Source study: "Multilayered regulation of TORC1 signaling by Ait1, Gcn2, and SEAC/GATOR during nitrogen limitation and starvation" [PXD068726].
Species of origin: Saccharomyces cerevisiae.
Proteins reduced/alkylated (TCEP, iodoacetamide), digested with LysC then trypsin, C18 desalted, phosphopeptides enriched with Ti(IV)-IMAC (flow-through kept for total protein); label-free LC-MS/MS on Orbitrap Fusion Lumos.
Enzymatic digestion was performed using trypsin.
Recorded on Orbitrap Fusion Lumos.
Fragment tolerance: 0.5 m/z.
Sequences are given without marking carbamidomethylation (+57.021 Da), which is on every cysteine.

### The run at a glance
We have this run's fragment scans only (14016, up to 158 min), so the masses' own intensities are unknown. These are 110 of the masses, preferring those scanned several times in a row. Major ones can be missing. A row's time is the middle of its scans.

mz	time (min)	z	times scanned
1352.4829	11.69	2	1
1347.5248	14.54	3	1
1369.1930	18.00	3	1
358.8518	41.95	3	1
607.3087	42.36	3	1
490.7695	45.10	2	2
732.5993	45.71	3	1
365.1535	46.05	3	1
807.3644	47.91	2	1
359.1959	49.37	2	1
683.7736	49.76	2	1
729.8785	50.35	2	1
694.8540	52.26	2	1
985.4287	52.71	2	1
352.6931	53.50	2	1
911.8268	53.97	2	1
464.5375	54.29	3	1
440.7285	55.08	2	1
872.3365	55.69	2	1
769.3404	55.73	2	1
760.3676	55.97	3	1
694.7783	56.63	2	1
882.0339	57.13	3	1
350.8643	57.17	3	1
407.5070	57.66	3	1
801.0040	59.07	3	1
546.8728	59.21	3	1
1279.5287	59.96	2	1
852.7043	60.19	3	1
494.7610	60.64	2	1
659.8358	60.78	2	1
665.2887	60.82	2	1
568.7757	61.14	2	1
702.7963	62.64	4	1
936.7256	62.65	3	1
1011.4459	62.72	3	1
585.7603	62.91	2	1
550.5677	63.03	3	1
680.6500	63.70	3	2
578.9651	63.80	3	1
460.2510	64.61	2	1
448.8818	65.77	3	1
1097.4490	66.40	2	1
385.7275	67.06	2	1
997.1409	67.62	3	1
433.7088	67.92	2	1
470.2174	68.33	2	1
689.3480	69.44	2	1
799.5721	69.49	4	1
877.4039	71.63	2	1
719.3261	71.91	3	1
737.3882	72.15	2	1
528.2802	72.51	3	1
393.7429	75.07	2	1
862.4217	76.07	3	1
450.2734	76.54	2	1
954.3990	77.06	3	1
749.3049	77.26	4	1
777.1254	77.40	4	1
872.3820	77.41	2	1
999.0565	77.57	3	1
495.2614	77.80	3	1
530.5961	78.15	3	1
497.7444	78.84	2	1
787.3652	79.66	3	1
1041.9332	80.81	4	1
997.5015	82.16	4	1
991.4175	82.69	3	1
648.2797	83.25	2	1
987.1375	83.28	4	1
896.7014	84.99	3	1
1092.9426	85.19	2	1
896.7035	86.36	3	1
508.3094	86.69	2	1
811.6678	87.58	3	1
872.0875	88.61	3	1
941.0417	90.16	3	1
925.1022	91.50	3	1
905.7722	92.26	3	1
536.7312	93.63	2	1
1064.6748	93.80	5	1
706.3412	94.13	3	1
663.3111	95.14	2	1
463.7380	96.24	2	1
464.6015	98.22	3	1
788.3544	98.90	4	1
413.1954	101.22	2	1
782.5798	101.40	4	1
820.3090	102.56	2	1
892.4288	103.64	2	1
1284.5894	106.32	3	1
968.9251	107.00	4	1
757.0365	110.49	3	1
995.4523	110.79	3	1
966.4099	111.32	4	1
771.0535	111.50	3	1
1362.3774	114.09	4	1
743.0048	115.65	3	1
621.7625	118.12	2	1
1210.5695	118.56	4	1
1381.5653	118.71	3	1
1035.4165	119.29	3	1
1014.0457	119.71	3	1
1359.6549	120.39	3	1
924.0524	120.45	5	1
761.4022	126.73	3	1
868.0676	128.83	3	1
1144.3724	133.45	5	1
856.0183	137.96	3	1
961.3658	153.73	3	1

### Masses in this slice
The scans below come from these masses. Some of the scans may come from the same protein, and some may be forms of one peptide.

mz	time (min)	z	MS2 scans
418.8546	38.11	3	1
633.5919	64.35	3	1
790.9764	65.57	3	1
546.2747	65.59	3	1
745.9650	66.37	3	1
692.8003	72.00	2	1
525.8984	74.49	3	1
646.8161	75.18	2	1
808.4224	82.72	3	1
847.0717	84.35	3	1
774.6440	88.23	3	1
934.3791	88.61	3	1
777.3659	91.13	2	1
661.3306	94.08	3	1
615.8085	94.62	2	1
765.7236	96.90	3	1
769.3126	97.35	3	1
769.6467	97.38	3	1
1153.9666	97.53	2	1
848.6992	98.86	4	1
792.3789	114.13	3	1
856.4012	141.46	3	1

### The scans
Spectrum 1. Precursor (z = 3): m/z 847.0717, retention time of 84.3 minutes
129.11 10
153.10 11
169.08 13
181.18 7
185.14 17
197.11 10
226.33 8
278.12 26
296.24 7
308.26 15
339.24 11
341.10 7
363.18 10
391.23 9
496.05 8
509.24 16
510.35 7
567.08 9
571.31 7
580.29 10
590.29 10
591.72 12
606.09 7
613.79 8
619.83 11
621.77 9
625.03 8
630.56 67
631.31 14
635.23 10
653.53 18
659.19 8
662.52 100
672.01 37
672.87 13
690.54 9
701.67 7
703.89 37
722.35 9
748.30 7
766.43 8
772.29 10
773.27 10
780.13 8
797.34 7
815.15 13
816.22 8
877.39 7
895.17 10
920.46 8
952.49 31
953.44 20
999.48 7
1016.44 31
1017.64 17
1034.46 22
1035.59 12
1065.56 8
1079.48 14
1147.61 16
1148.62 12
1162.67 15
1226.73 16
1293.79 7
Proposed peptide: RSTSNLSS(ph)PSPVVLSNNEQESAR
Assignment confidence: possible, 50%
Also possible: RSTSNLS(ph)SPSPVVLSNNEQESAR, unlikely, 30%
Too few site-determining ions to place the modification firmly.
Source protein: Protein SGM1 (SGM1, P47166), if the peptide is right
Ions assigned, taking the likeliest candidate: a_1 129.11, b_2-18 226.33, y_5 590.29, b_6 659.19, y_13^2+ 722.35, b_15-98^2+ 748.30, b_15^2+ 797.34, b_10-98 999.48, y_9-18 1016.44, y_9-18 isotope 1017.64, y_9 1034.46, y_9 isotope 1035.59, b_10-18 1079.48, y_10 or b_21^2+ 1147.61, b_12 1293.79

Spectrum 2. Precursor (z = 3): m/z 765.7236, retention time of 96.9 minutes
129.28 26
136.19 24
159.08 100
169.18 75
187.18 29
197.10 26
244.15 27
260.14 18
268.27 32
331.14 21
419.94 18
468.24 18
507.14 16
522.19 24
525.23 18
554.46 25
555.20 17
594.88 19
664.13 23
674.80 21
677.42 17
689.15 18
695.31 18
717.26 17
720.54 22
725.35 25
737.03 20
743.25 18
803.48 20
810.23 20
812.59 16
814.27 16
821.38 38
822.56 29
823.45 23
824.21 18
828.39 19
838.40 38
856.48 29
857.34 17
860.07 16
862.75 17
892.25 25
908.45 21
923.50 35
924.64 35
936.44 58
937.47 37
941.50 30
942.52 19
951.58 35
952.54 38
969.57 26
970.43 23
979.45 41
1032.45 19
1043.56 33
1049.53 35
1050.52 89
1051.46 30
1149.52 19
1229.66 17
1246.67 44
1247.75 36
Proposed peptide: RNQSS(ph)LGLIPVASATSNTSSPK
Assignment confidence: possible, 60%
Also possible: RNQS(ph)SLGLIPVASATSNTSSPK, possible, 40%
Too few site-determining ions to place the modification firmly.
Source protein: Vacuolar membrane protein YNL058C (YNL058C, P53947) (or a close relative)
Ions assigned, taking the likeliest candidate: b_2^2+ 136.19, y_2 244.15, y_5^2+ 260.14, y_3 331.14, b_8-98^2+ 419.94, b_4-18 468.24, b_9^2+ or b_10-98^2+ 525.23, b_5-98 555.20, b_14-98^2+ 689.15, b_7-98 725.35, y_15^2+ 737.03, y_8-18 803.48, y_8 821.38, b_8-98 838.40, y_18-98^2+ 856.48, a_8 908.45, b_8 936.44, b_8 isotope 937.47, b_9-98 951.58, y_10 979.45, b_9-17 1032.45, b_9 1049.53, y_11 1050.52, y_11 isotope 1051.46, y_12 1149.52, y_13 1246.67, y_13 isotope 1247.75

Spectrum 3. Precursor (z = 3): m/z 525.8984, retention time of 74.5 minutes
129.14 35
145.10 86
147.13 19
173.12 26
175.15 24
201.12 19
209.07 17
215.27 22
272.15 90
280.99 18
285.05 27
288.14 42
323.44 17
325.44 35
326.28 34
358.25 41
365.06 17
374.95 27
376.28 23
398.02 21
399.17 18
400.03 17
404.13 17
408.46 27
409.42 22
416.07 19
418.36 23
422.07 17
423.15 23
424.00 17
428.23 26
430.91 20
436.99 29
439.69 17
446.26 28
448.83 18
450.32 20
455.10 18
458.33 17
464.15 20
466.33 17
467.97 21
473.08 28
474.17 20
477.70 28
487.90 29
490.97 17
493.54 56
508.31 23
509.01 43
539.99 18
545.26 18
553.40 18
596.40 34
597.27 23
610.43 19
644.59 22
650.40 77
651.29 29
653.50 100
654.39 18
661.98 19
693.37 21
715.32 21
Proposed peptide: unidentified

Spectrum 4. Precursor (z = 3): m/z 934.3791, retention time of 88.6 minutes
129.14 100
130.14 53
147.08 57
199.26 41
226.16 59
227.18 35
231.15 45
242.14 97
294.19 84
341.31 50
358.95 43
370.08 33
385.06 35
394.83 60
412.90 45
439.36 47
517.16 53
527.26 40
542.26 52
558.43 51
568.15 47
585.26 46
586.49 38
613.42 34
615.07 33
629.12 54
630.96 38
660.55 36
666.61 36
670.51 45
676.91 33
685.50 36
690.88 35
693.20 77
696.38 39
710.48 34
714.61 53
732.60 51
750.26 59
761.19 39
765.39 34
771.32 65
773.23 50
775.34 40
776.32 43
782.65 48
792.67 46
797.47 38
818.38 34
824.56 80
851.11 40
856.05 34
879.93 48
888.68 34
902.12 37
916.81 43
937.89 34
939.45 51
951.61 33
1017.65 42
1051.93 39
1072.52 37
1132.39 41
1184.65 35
Proposed peptide: SRGS(ph)FGASNNGDGDDDDDDGPKFTFK
Assignment confidence: possible, 55%
Also possible: S(ph)RGSFGASNNGDGDDDDDDGPKFTFK, unlikely, 30%; SRGSFGAS(ph)NNGDGDDDDDDGPKFTFK, unlikely, 15%
Too few site-determining ions to place the modification firmly.
Source protein: DNA repair protein XRS2 (XRS2, P33301)
Ions assigned, taking the likeliest candidate: y_1 147.08, y_2 294.19, y_4 542.26, b_11^2+ 558.43, y_7 824.56, precursor-98^3+ 902.12, y_8 939.45

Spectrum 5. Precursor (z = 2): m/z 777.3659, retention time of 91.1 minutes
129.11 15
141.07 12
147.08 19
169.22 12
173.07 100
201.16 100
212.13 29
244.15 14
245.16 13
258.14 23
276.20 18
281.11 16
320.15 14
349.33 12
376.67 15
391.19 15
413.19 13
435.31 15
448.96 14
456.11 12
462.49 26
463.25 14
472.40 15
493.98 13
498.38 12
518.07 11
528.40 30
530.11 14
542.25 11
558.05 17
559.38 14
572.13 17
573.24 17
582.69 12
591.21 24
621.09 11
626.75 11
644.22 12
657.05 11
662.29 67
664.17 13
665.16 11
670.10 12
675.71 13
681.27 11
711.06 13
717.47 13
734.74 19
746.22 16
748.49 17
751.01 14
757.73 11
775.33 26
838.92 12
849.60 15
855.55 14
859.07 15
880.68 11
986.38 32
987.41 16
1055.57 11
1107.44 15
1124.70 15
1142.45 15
Proposed peptide: TVISS(ph)PNIAEADEK
Assignment confidence: likely, 80%
Also possible: TVIS(ph)SPNIAEADEK, unlikely, 15%
Too few site-determining ions to place the modification firmly.
Source protein: DNA repair protein XRS2 (XRS2, P33301)
Ions assigned, taking the likeliest candidate: y_1-18 129.11, y_1 147.08, a_2 173.07, b_2 201.16, y_2-18 258.14, y_2 276.20, y_3 391.19, y_10-98^2+ 528.40, y_5 591.21, y_6-18 644.22, y_6 662.29, b_7-98 681.27, y_7 775.33, y_9 986.38, y_9 isotope 987.41, y_10-98 1055.57, y_11-98 1142.45

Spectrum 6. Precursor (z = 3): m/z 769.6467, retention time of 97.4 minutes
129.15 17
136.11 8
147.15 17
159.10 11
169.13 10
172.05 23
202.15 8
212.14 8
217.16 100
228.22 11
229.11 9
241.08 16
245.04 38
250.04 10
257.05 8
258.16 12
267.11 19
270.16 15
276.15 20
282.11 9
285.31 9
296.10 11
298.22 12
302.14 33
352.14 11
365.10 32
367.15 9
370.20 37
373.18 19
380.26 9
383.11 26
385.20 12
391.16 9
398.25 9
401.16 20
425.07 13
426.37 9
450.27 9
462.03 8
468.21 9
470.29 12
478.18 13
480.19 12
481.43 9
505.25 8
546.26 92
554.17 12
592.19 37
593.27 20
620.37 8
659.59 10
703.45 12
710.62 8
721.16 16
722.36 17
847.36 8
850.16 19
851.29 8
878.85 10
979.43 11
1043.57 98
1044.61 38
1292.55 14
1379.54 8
Proposed peptide: MIGVLNNSSES(ph)DEEESNDEK as its M+1 isotope
Assignment confidence: possible, 40%
Also possible: MIGVLNNSS(ph)ESDEEESNDEK as its M+1 isotope, unlikely, 35%; MIGVLNNS(ph)SESDEEESNDEK as its M+1 isotope, unlikely, 20%
Too few site-determining ions to place the modification firmly.
Source protein: 26S proteasome regulatory subunit RPN13 (RPN13, O13563)
Ions assigned, taking the likeliest candidate: y_1 147.15, a_2 217.16, b_2 245.04, y_2 276.15, b_3 302.14, a_4 or y_3-18 373.18, b_4-18 383.11, y_3 391.16, b_4 401.16, y_4 505.25, y_5 592.19, y_6 721.16, y_7 850.16, y_7 isotope 851.29, y_8 979.43

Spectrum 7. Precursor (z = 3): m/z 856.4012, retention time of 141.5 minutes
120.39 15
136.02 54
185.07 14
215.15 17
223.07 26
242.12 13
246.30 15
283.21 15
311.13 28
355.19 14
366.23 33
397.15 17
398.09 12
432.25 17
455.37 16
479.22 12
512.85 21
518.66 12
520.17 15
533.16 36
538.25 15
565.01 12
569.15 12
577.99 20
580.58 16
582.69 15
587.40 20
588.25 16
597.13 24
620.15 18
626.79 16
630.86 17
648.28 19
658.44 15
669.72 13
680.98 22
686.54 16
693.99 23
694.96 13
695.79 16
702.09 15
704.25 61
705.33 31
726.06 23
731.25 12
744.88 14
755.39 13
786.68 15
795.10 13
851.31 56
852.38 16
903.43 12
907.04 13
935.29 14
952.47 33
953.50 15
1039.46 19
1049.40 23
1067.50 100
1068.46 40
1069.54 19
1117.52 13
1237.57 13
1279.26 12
Proposed peptide: YSDLNTLLAT(ph)GTGIDTFGNTGEAR
Assignment confidence: possible, 40%
Also possible: YSDLNT(ph)LLATGTGIDTFGNTGEAR, unlikely, 35%; YSDLNTLLATGT(ph)GIDTFGNTGEAR, unlikely, 15%
Too few site-determining ions to place the modification firmly.
Source protein: Epsin-2 (ENT2, Q05785)
Ions assigned, taking the likeliest candidate: immonium Y 136.02, a_2 223.07, y_2 246.30, b_3 366.23, y_4 432.25, b_4 479.22, y_5 533.16, y_13^2+ 669.72, b_14-98^2+ 702.09, y_7 704.25, y_7 isotope 705.33, y_8 851.31, y_8 isotope 852.38, b_8-17 903.43, y_9-17 935.29, y_9 952.47, y_9 isotope 953.50, y_10-18 1049.40, y_10 1067.50, y_12 1237.57

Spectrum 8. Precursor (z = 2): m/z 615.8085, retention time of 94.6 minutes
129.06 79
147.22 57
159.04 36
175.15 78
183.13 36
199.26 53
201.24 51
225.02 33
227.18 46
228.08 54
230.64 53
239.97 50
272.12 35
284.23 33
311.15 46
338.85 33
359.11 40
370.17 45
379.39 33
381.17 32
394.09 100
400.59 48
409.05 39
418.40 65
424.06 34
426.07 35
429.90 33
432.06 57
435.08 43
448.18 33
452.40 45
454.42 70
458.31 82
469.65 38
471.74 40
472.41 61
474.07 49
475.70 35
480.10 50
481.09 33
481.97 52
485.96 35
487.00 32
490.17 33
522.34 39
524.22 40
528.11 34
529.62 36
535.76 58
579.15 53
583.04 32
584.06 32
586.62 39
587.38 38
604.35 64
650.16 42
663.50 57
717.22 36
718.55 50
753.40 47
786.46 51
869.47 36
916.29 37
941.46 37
Proposed peptide: no confident match

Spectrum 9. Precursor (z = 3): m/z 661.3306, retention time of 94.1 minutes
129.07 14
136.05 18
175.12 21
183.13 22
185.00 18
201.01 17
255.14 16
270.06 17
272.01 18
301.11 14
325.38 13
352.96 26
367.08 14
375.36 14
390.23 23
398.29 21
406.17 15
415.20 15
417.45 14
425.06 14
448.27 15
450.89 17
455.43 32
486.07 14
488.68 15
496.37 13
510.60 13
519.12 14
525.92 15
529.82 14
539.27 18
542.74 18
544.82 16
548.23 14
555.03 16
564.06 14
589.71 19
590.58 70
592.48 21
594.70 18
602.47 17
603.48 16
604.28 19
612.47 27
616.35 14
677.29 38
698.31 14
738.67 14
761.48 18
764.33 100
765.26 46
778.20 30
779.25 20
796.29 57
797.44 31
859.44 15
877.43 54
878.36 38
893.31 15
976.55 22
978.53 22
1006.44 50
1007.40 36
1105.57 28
Proposed peptide: RLT(ph)ESEPLVLSSAEQSR
Assignment confidence: likely, 70%
Also possible: RLTES(ph)EPLVLSSAEQSR, unlikely, 25%
Too few site-determining ions to place the modification firmly.
Source protein: Vacuolar cation-transporting ATPase YPK9 (YPK9, Q12697)
Ions assigned, taking the likeliest candidate: a_1 129.07, y_1 175.12, y_3 390.23, b_7-98^2+ 398.29, y_9^2+ 488.68, y_4 519.12, b_11-98^2+ 604.28, y_6 677.29, b_6-98 698.31, y_7 764.33, y_7 isotope 765.26, b_6 796.29, b_6 isotope 797.44, y_8-18 859.44, y_8 877.43, y_8 isotope 878.36, b_7 893.31, y_9 976.55, b_8 1006.44, b_8 isotope 1007.40, b_9 1105.57

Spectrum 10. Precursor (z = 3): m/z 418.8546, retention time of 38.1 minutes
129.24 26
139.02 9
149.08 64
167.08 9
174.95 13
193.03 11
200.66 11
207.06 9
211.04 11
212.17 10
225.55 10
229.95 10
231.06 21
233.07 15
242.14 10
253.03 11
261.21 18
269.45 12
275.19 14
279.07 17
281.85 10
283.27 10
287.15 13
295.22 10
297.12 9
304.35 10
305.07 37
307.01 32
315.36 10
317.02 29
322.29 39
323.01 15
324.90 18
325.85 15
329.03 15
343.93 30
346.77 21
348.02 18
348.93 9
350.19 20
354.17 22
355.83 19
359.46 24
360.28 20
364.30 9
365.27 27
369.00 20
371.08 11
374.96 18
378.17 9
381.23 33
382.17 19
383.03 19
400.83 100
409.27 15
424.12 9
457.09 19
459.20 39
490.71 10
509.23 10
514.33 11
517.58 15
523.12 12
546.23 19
Proposed peptide: S(ph)SSRNPSHFR
Assignment confidence: possible, 40%
Also possible: SSS(ph)RNPSHFR, unlikely, 25%; SS(ph)SRNPSHFR, unlikely, 15%
Too few site-determining ions to place the modification firmly.
Source protein: Vacuolar cation-transporting ATPase YPK9 (YPK9, Q12697), if the peptide is right
Ions assigned, taking the likeliest candidate: y_1 174.95, b_5^2+ 307.01, y_2 or y_5^2+ 322.29, y_3 459.20, y_4 546.23

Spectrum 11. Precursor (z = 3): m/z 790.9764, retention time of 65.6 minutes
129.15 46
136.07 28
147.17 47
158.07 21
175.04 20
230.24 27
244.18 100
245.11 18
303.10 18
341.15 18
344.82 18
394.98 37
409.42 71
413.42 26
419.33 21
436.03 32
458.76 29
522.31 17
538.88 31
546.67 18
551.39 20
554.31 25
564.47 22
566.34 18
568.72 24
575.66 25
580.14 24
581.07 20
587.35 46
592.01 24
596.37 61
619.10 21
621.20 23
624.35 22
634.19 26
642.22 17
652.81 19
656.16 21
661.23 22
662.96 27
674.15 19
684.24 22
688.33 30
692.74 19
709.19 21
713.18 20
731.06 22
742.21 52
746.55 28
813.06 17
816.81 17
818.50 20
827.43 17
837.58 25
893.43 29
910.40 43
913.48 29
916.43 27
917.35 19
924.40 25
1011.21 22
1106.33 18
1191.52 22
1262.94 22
Proposed peptide: VGQHEHEVCDAS(ph)DSTDS(ph)IPK
Assignment confidence: possible, 40%
Also possible: VGQHEHEVCDASDS(ph)TDS(ph)IPK, unlikely, 20%; VGQHEHEVCDASDS(ph)T(ph)DSIPK, unlikely, 15%; VGQHEHEVCDAS(ph)DST(ph)DSIPK, unlikely, 10%
Too few site-determining ions to place the modification firmly.
Source protein: Trafficking protein particle complex III-specific subunit 85 (TRS85, P46944)
Ions assigned, taking the likeliest candidate: a_2 or y_1-18 129.15, y_1 147.17, y_2 244.18, b_6^2+ 344.82, b_7^2+ 409.42, b_8^2+ 458.76, b_9^2+ 538.88, b_5 551.39, b_10-18^2+ 587.35, b_10^2+ 596.37, y_5-18 621.20, y_6-98 642.22, b_6 688.33, y_7 827.43, b_8 916.43, b_8 isotope 917.35, b_16^2+ or y_8-18 924.40, b_10 1191.52

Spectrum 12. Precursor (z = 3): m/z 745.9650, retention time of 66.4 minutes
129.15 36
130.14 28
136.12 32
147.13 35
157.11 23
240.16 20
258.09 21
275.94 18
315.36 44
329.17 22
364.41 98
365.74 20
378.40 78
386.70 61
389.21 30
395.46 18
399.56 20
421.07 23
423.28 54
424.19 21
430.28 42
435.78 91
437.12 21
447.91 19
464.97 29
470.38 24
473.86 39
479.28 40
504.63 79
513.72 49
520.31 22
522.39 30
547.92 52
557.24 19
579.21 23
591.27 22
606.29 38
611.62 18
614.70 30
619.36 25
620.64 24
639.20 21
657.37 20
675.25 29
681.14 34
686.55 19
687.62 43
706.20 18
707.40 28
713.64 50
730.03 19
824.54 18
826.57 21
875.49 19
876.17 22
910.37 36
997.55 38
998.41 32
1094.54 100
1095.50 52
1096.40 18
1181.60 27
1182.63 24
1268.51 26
Proposed peptide: T(ph)RS(ph)NPHDSSPSYQDDLEK
Assignment confidence: probable, 90%
Also possible: T(ph)RSNPHDS(ph)SPSYQDDLEK, unlikely, 5%
Too few site-determining ions to place the modification firmly.
Source protein: Epsin-2 (ENT2, Q05785)
Ions assigned, taking the likeliest candidate: y_1-18 129.15, immonium Y 136.12, y_1 147.13, b_2-98 240.16, y_2-18 258.09, y_2 275.94, b_6-98^2+ 378.40, y_3 389.21, b_7-98^2+ 435.78, b_8-98^2+ 479.28, y_9^2+ 547.92, y_10^2+ or a_4 591.27, b_11-98^2+ 614.70, y_5 619.36, b_10^2+ 620.64, precursor-98^3+ 713.64, b_15-98^2+ 875.49, y_7 910.37, y_8 997.55, y_9 1094.54, y_9 isotope 1095.50, y_10 1181.60, y_10 isotope 1182.63, y_11 1268.51

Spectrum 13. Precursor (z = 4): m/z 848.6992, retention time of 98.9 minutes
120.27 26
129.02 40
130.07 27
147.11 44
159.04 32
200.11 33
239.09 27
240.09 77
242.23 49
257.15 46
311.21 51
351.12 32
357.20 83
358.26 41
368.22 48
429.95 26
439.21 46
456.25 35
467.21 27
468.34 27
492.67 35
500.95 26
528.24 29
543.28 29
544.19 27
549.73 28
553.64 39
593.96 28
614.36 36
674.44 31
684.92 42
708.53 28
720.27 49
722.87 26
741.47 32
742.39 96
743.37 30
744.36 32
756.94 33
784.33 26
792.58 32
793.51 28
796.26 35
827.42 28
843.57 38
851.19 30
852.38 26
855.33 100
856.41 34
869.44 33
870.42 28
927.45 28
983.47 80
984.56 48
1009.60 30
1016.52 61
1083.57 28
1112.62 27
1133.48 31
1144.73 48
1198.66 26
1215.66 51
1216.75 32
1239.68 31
Proposed peptide: RQEEAQLQQQQAQLLQQQAQFQQQQPLK
Assignment confidence: confident, 99%
Also possible: none in contention
Source protein: Epsin-2 (ENT2, Q05785)
Ions assigned: immonium F 120.27, a_1 or y_1-18 129.02, y_1 147.11, a_2 257.15, y_3 357.20, y_4-18 467.21, y_4-17 468.34, b_4 543.28, b_5 614.36, y_6 741.47, b_6 742.39, b_6 isotope 743.37, b_13^2+ 784.33, a_7 827.42, b_7 855.33, b_7 isotope 856.41, y_7 869.44, b_8 983.47, b_8 isotope 984.56, y_8 1016.52, a_9 1083.57, y_9 1144.73, y_10-17 1198.66, y_10 1215.66, y_10 isotope 1216.75, b_10 1239.68

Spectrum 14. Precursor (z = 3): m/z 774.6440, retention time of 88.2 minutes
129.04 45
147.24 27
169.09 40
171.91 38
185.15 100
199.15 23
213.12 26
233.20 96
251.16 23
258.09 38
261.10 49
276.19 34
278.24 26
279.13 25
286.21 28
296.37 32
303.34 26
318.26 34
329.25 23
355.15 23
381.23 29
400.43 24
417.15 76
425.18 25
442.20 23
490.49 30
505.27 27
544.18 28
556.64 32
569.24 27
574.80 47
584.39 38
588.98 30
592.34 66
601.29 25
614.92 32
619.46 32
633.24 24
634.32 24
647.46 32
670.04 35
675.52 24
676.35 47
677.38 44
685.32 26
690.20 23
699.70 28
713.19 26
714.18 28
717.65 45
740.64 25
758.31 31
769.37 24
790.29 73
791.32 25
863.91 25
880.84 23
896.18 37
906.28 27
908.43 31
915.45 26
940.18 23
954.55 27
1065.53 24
Proposed peptide: M(ox)IGVLNNSSES(ph)DEEESNDEK
Assignment confidence: possible, 45%
Also possible: M(ox)IGVLNNSS(ph)ESDEEESNDEK, unlikely, 25%; M(ox)IGVLNNSSESDEEES(ph)NDEK, unlikely, 20%; M(ox)IGVLNNS(ph)SESDEEESNDEK, unlikely, 10%
Too few site-determining ions to place the modification firmly.
Source protein: 26S proteasome regulatory subunit RPN13 (RPN13, O13563)
Ions assigned, taking the likeliest candidate: y_1-18 129.04, y_1 147.24, a_2 233.20, b_2 261.10, y_2 276.19, b_3 318.26, b_4 417.15, y_8^2+ 490.49, y_4 505.27, y_5 592.34, b_11^2+ 614.92, b_7 758.31, b_9-17 915.45

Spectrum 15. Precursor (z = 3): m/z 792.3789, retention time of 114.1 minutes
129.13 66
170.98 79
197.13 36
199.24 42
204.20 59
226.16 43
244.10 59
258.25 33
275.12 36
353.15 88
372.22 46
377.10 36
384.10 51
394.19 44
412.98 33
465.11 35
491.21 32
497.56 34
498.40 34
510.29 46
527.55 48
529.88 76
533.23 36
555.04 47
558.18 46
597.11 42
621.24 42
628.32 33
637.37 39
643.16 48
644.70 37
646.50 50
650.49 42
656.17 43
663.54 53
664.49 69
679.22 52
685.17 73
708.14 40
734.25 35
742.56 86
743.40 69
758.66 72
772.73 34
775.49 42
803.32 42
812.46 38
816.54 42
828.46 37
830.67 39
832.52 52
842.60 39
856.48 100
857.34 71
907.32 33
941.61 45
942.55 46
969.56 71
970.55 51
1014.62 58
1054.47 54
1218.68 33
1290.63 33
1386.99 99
Proposed peptide: RNQSSLGLIPVAS(ph)ATSNTSS(ph)PK
Assignment confidence: unlikely, 20%
Also possible: RNQSSLGLIPVASATSNT(ph)SS(ph)PK, unlikely, 15%; RNQSSLGLIPVASATS(ph)NTSS(ph)PK, unlikely, 10%; RNQSSLGLIPVASAT(ph)SNTSS(ph)PK, unlikely, 10%
Too few site-determining ions to place the modification firmly.
Source protein: Vacuolar membrane protein YNL058C (YNL058C, P53947) (or a close relative), if the peptide is right
Ions assigned, taking the likeliest candidate: a_1 or y_1-18 129.13, y_2-18 226.16, y_2 244.10, b_7^2+ 372.22, y_4 498.40, y_8-98 803.32, b_8 856.48, b_8 isotope 857.34, b_9 969.56, b_9 isotope 970.55

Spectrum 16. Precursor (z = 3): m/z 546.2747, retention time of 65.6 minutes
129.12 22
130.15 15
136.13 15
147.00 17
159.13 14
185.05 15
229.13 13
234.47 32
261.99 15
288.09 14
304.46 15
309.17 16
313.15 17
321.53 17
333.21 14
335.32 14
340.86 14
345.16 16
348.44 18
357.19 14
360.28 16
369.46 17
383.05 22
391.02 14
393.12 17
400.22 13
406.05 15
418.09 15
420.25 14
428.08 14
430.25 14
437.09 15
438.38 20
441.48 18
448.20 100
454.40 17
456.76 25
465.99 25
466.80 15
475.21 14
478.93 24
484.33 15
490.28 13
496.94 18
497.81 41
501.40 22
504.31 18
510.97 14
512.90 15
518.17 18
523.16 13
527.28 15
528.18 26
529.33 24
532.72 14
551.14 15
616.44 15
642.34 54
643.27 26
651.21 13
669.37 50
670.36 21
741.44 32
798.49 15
Proposed peptide: TSRAPEVEAS(ph)PVVSK
Assignment confidence: confident, 99%
Also possible: none in contention
Source protein: DNA repair protein XRS2 (XRS2, P33301)
Ions assigned: y_1-18 129.12, y_3 333.21, b_3 345.16, y_5 529.33, b_6 642.34, b_6 isotope 643.27, y_7-98 669.37, y_7-98 isotope 670.36, b_7 741.44, y_8-98 798.49

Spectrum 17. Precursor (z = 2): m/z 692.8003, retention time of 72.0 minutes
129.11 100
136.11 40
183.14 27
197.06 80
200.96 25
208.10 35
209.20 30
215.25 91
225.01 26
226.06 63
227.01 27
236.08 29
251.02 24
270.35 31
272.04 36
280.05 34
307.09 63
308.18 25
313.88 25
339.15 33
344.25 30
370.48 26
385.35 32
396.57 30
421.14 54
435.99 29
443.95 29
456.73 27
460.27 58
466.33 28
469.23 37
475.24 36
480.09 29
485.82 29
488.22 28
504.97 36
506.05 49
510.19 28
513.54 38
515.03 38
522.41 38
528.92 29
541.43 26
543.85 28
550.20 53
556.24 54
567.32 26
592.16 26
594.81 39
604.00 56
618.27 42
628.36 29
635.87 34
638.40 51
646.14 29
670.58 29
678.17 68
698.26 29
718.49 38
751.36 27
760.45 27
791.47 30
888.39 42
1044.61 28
Proposed peptide: EIS(ph)SPLQENCK
Assignment confidence: possible, 50%
Also possible: EISS(ph)PLQENCK, possible, 45%
Too few site-determining ions to place the modification firmly.
Source protein: DNA repair protein XRS2 (XRS2, P33301)
Ions assigned, taking the likeliest candidate: y_1-18 129.11, a_2 215.25, b_2-18 225.01, y_2 307.09, y_3 421.14, y_8^2+ 488.22, y_4 550.20, y_10^2+ 628.36, y_5 678.17, y_6 791.47, y_7 888.39

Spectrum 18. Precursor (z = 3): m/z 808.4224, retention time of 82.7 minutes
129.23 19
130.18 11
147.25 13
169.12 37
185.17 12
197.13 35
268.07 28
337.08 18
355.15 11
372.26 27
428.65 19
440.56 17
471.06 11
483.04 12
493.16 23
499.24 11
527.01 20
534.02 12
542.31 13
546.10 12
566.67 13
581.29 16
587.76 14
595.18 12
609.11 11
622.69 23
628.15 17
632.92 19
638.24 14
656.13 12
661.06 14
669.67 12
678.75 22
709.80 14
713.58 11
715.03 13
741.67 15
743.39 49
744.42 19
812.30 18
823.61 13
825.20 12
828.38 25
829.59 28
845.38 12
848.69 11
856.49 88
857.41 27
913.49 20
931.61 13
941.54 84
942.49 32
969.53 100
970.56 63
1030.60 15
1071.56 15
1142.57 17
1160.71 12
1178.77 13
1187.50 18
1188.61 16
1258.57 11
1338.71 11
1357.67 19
Proposed peptide: RNQSSLGLIPVASAT(ph)SNTSSPKK
Assignment confidence: possible, 40%
Also possible: RNQSSLGLIPVASATSNTSS(ph)PKK, unlikely, 15%; RNQSSLGLIPVASATSNT(ph)SSPKK, unlikely, 15%; RNQSSLGLIPVASATS(ph)NTSSPKK, unlikely, 15%
Too few site-determining ions to place the modification firmly.
Source protein: Vacuolar membrane protein YNL058C (YNL058C, P53947) (or a close relative), if the peptide is right
Ions assigned, taking the likeliest candidate: y_1 147.25, y_3 372.26, b_10^2+ 534.02, b_7 743.39, b_8 856.49, b_8 isotope 857.41, a_9 941.54, b_9 or y_19^2+ 969.53, y_11 1187.50, y_11 isotope 1188.61, y_12 1258.57, y_13 1357.67

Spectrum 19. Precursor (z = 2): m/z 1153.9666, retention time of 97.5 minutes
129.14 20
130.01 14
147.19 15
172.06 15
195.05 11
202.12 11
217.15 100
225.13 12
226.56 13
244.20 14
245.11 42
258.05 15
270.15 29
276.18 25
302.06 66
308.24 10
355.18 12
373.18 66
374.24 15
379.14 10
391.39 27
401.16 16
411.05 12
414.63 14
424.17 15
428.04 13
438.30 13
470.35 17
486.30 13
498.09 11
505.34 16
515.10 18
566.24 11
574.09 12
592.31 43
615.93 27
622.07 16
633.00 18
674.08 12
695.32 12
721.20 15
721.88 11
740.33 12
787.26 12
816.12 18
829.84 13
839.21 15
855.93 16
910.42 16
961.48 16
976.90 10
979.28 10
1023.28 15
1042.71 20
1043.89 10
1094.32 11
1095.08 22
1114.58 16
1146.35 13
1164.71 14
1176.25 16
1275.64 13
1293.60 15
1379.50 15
Proposed peptide: MIGVLNNSSES(ph)DEEESNDEK as its M+1 isotope
Assignment confidence: possible, 45%
Also possible: MIGVLNNSS(ph)ESDEEESNDEK as its M+1 isotope, possible, 40%; MIGVLNNS(ph)SESDEEESNDEK as its M+1 isotope, unlikely, 10%
Too few site-determining ions to place the modification firmly.
Source protein: 26S proteasome regulatory subunit RPN13 (RPN13, O13563)
Ions assigned, taking the likeliest candidate: y_1-18 129.14, y_1 147.19, a_2 217.15, b_2 245.11, y_2 276.18, b_3 302.06, a_4 or y_3-18 373.18, y_3 391.39, b_4 401.16, a_5 486.30, y_4 505.34, y_5 592.31, y_6 721.20, y_8-18 961.48, y_8 979.28, y_9 1094.32, b_11-98 1114.58, y_12-98 1379.50

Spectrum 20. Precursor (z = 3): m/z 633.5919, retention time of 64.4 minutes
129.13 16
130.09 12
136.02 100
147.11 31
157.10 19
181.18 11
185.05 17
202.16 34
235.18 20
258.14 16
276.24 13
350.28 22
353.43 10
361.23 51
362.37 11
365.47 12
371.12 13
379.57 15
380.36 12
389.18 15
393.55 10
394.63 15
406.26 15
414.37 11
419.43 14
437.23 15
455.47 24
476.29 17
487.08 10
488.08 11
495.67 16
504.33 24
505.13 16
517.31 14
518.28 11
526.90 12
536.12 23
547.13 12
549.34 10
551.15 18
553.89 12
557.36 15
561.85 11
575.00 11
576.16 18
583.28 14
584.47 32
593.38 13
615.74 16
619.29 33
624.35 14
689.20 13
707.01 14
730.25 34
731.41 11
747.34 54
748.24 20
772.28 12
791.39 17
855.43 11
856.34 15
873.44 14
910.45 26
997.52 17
Relative to scan 12, this peptide measures about 337.12 Da lighter. Shared peaks include that scan's y_1, y_3, y_5, y_7 and y_8.
Proposed peptide: SNPHDSS(ph)PSYQDDLEK
Assignment confidence: likely, 70%
Also possible: SNPHDS(ph)SPSYQDDLEK, unlikely, 25%
Too few site-determining ions to place the modification firmly.
Source protein: Epsin-2 (ENT2, Q05785)
Ions assigned, taking the likeliest candidate: y_1-18 129.13, immonium Y 136.02, y_1 147.11, b_2-17 185.05, b_2 202.16, y_2-18 258.14, y_2 or b_5^2+ 276.24, y_3 389.18, y_4 504.33, b_5 551.15, y_5 619.29, b_13-98^2+ 707.01, y_6 747.34, y_6 isotope 748.24, y_7 910.45, y_8 997.52

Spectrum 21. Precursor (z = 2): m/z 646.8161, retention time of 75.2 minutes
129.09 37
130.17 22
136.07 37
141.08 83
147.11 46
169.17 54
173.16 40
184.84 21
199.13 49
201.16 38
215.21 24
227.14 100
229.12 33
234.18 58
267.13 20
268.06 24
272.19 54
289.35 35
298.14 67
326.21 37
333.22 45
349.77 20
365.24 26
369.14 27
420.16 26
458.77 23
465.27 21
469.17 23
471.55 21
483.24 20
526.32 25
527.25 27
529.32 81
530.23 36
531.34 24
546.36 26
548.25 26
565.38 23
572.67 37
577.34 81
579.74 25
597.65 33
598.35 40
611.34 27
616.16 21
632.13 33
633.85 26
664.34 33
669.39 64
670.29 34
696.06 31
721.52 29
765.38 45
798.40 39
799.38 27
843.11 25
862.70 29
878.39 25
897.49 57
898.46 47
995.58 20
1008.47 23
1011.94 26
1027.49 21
Compared with scan 16, the neutral mass is about 344.18 Da lighter. Recurring here: scan 16's y_3 and y_5. Moved by the same mass: scan 16's b_6 to 298.14 (b_3 here).
Proposed peptide: APEVEAS(ph)PVVSK
Assignment confidence: confident, 99%
Also possible: none in contention
Source protein: DNA repair protein XRS2 (XRS2, P33301)
Ions assigned: y_1-18 129.09, a_2 141.08, y_1 147.11, b_2 169.17, y_2 234.18, b_3 298.14, y_3 333.22, a_4 369.14, b_5 526.32, y_5 529.32, y_5 isotope 530.23, precursor-98^2+ 597.65, y_11^2+ 611.34, y_7-98 669.39, y_7-98 isotope 670.29, y_8-98 798.40, y_8-18 878.39, y_9-98 897.49, y_9 995.58

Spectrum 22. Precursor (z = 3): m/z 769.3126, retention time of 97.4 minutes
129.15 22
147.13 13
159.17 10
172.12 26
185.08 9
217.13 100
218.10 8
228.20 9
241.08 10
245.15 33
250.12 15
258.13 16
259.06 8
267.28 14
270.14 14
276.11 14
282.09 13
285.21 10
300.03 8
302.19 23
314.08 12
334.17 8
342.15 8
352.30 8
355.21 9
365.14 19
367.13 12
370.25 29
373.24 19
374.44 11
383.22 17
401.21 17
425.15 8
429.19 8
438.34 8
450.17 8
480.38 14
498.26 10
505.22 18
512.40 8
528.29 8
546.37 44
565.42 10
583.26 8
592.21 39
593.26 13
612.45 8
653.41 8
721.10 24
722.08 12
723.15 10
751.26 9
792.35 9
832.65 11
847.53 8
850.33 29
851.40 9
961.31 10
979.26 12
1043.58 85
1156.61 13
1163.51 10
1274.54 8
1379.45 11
Proposed peptide: MIGVLNNSSES(ph)DEEESNDEK
Assignment confidence: possible, 45%
Also possible: MIGVLNNSS(ph)ESDEEESNDEK, unlikely, 30%; MIGVLNNS(ph)SESDEEESNDEK, unlikely, 20%
Too few site-determining ions to place the modification firmly.
Source protein: 26S proteasome regulatory subunit RPN13 (RPN13, O13563)
Ions assigned, taking the likeliest candidate: y_1-18 129.15, y_1 147.13, a_2 217.13, b_2 245.15, y_2-18 258.13, y_2 276.11, b_3 302.19, y_6-18^2+ 352.30, a_4 or y_3-18 373.24, b_4-18 383.22, b_4 401.21, y_4 505.22, y_5 592.21, y_5 isotope 593.26, y_7 850.33, y_7 isotope 851.40, y_8 979.26, y_12-98 1379.45

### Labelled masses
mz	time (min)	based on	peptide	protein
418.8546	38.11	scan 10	S(ph)SSRNPSHFR (only a guess)	YPK9, if the peptide is right
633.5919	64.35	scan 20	SNPHDSS(ph)PSYQDDLEK (site uncertain)	ENT2
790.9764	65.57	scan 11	VGQHEHEVCDAS(ph)DSTDS(ph)IPK (site uncertain)	TRS85
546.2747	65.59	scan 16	TSRAPEVEAS(ph)PVVSK	XRS2
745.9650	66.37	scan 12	T(ph)RS(ph)NPHDSSPSYQDDLEK (site uncertain)	ENT2
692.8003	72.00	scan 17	EIS(ph)SPLQENCK (site uncertain)	XRS2
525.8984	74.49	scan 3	no label	-
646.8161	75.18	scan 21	APEVEAS(ph)PVVSK	XRS2
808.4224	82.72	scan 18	RNQSSLGLIPVASAT(ph)SNTSSPKK (only a guess)	YNL058C (or a close relative), if the peptide is right
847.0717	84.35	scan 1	RSTSNLSS(ph)PSPVVLSNNEQESAR (uncertain)	SGM1, if the peptide is right
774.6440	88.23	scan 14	M(ox)IGVLNNSSES(ph)DEEESNDEK (site uncertain)	RPN13
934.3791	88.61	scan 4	SRGS(ph)FGASNNGDGDDDDDDGPKFTFK (site uncertain)	XRS2
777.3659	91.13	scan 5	TVISS(ph)PNIAEADEK (site uncertain)	XRS2
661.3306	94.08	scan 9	RLT(ph)ESEPLVLSSAEQSR (site uncertain)	YPK9
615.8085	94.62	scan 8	no label	-
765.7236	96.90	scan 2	RNQSS(ph)LGLIPVASATSNTSSPK (site uncertain)	YNL058C (or a close relative)
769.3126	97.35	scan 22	MIGVLNNSSES(ph)DEEESNDEK (site uncertain)	RPN13
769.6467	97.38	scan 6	MIGVLNNSSES(ph)DEEESNDEK as its M+1 isotope (site uncertain)	RPN13
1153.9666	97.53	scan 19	MIGVLNNSSES(ph)DEEESNDEK as its M+1 isotope (site uncertain)	RPN13
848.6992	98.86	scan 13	RQEEAQLQQQQAQLLQQQAQFQQQQPLK	ENT2
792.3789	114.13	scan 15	RNQSSLGLIPVAS(ph)ATSNTSS(ph)PK (only a guess)	YNL058C (or a close relative), if the peptide is right
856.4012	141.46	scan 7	YSDLNTLLAT(ph)GTGIDTFGNTGEAR (site uncertain)	ENT2

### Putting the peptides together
- Scans 4, 5, 16, 17 and 21: 5 peptides of DNA repair protein XRS2 (XRS2, P33301). These scans cover residues 340-354, 401-414, 531-541 and 825-850 of its 854 residues.
- Scans 7, 12, 13 and 20: 4 peptides of Epsin-2 (ENT2, Q05785). These scans cover residues 165-182, 399-426 and 439-462 of its 613 residues.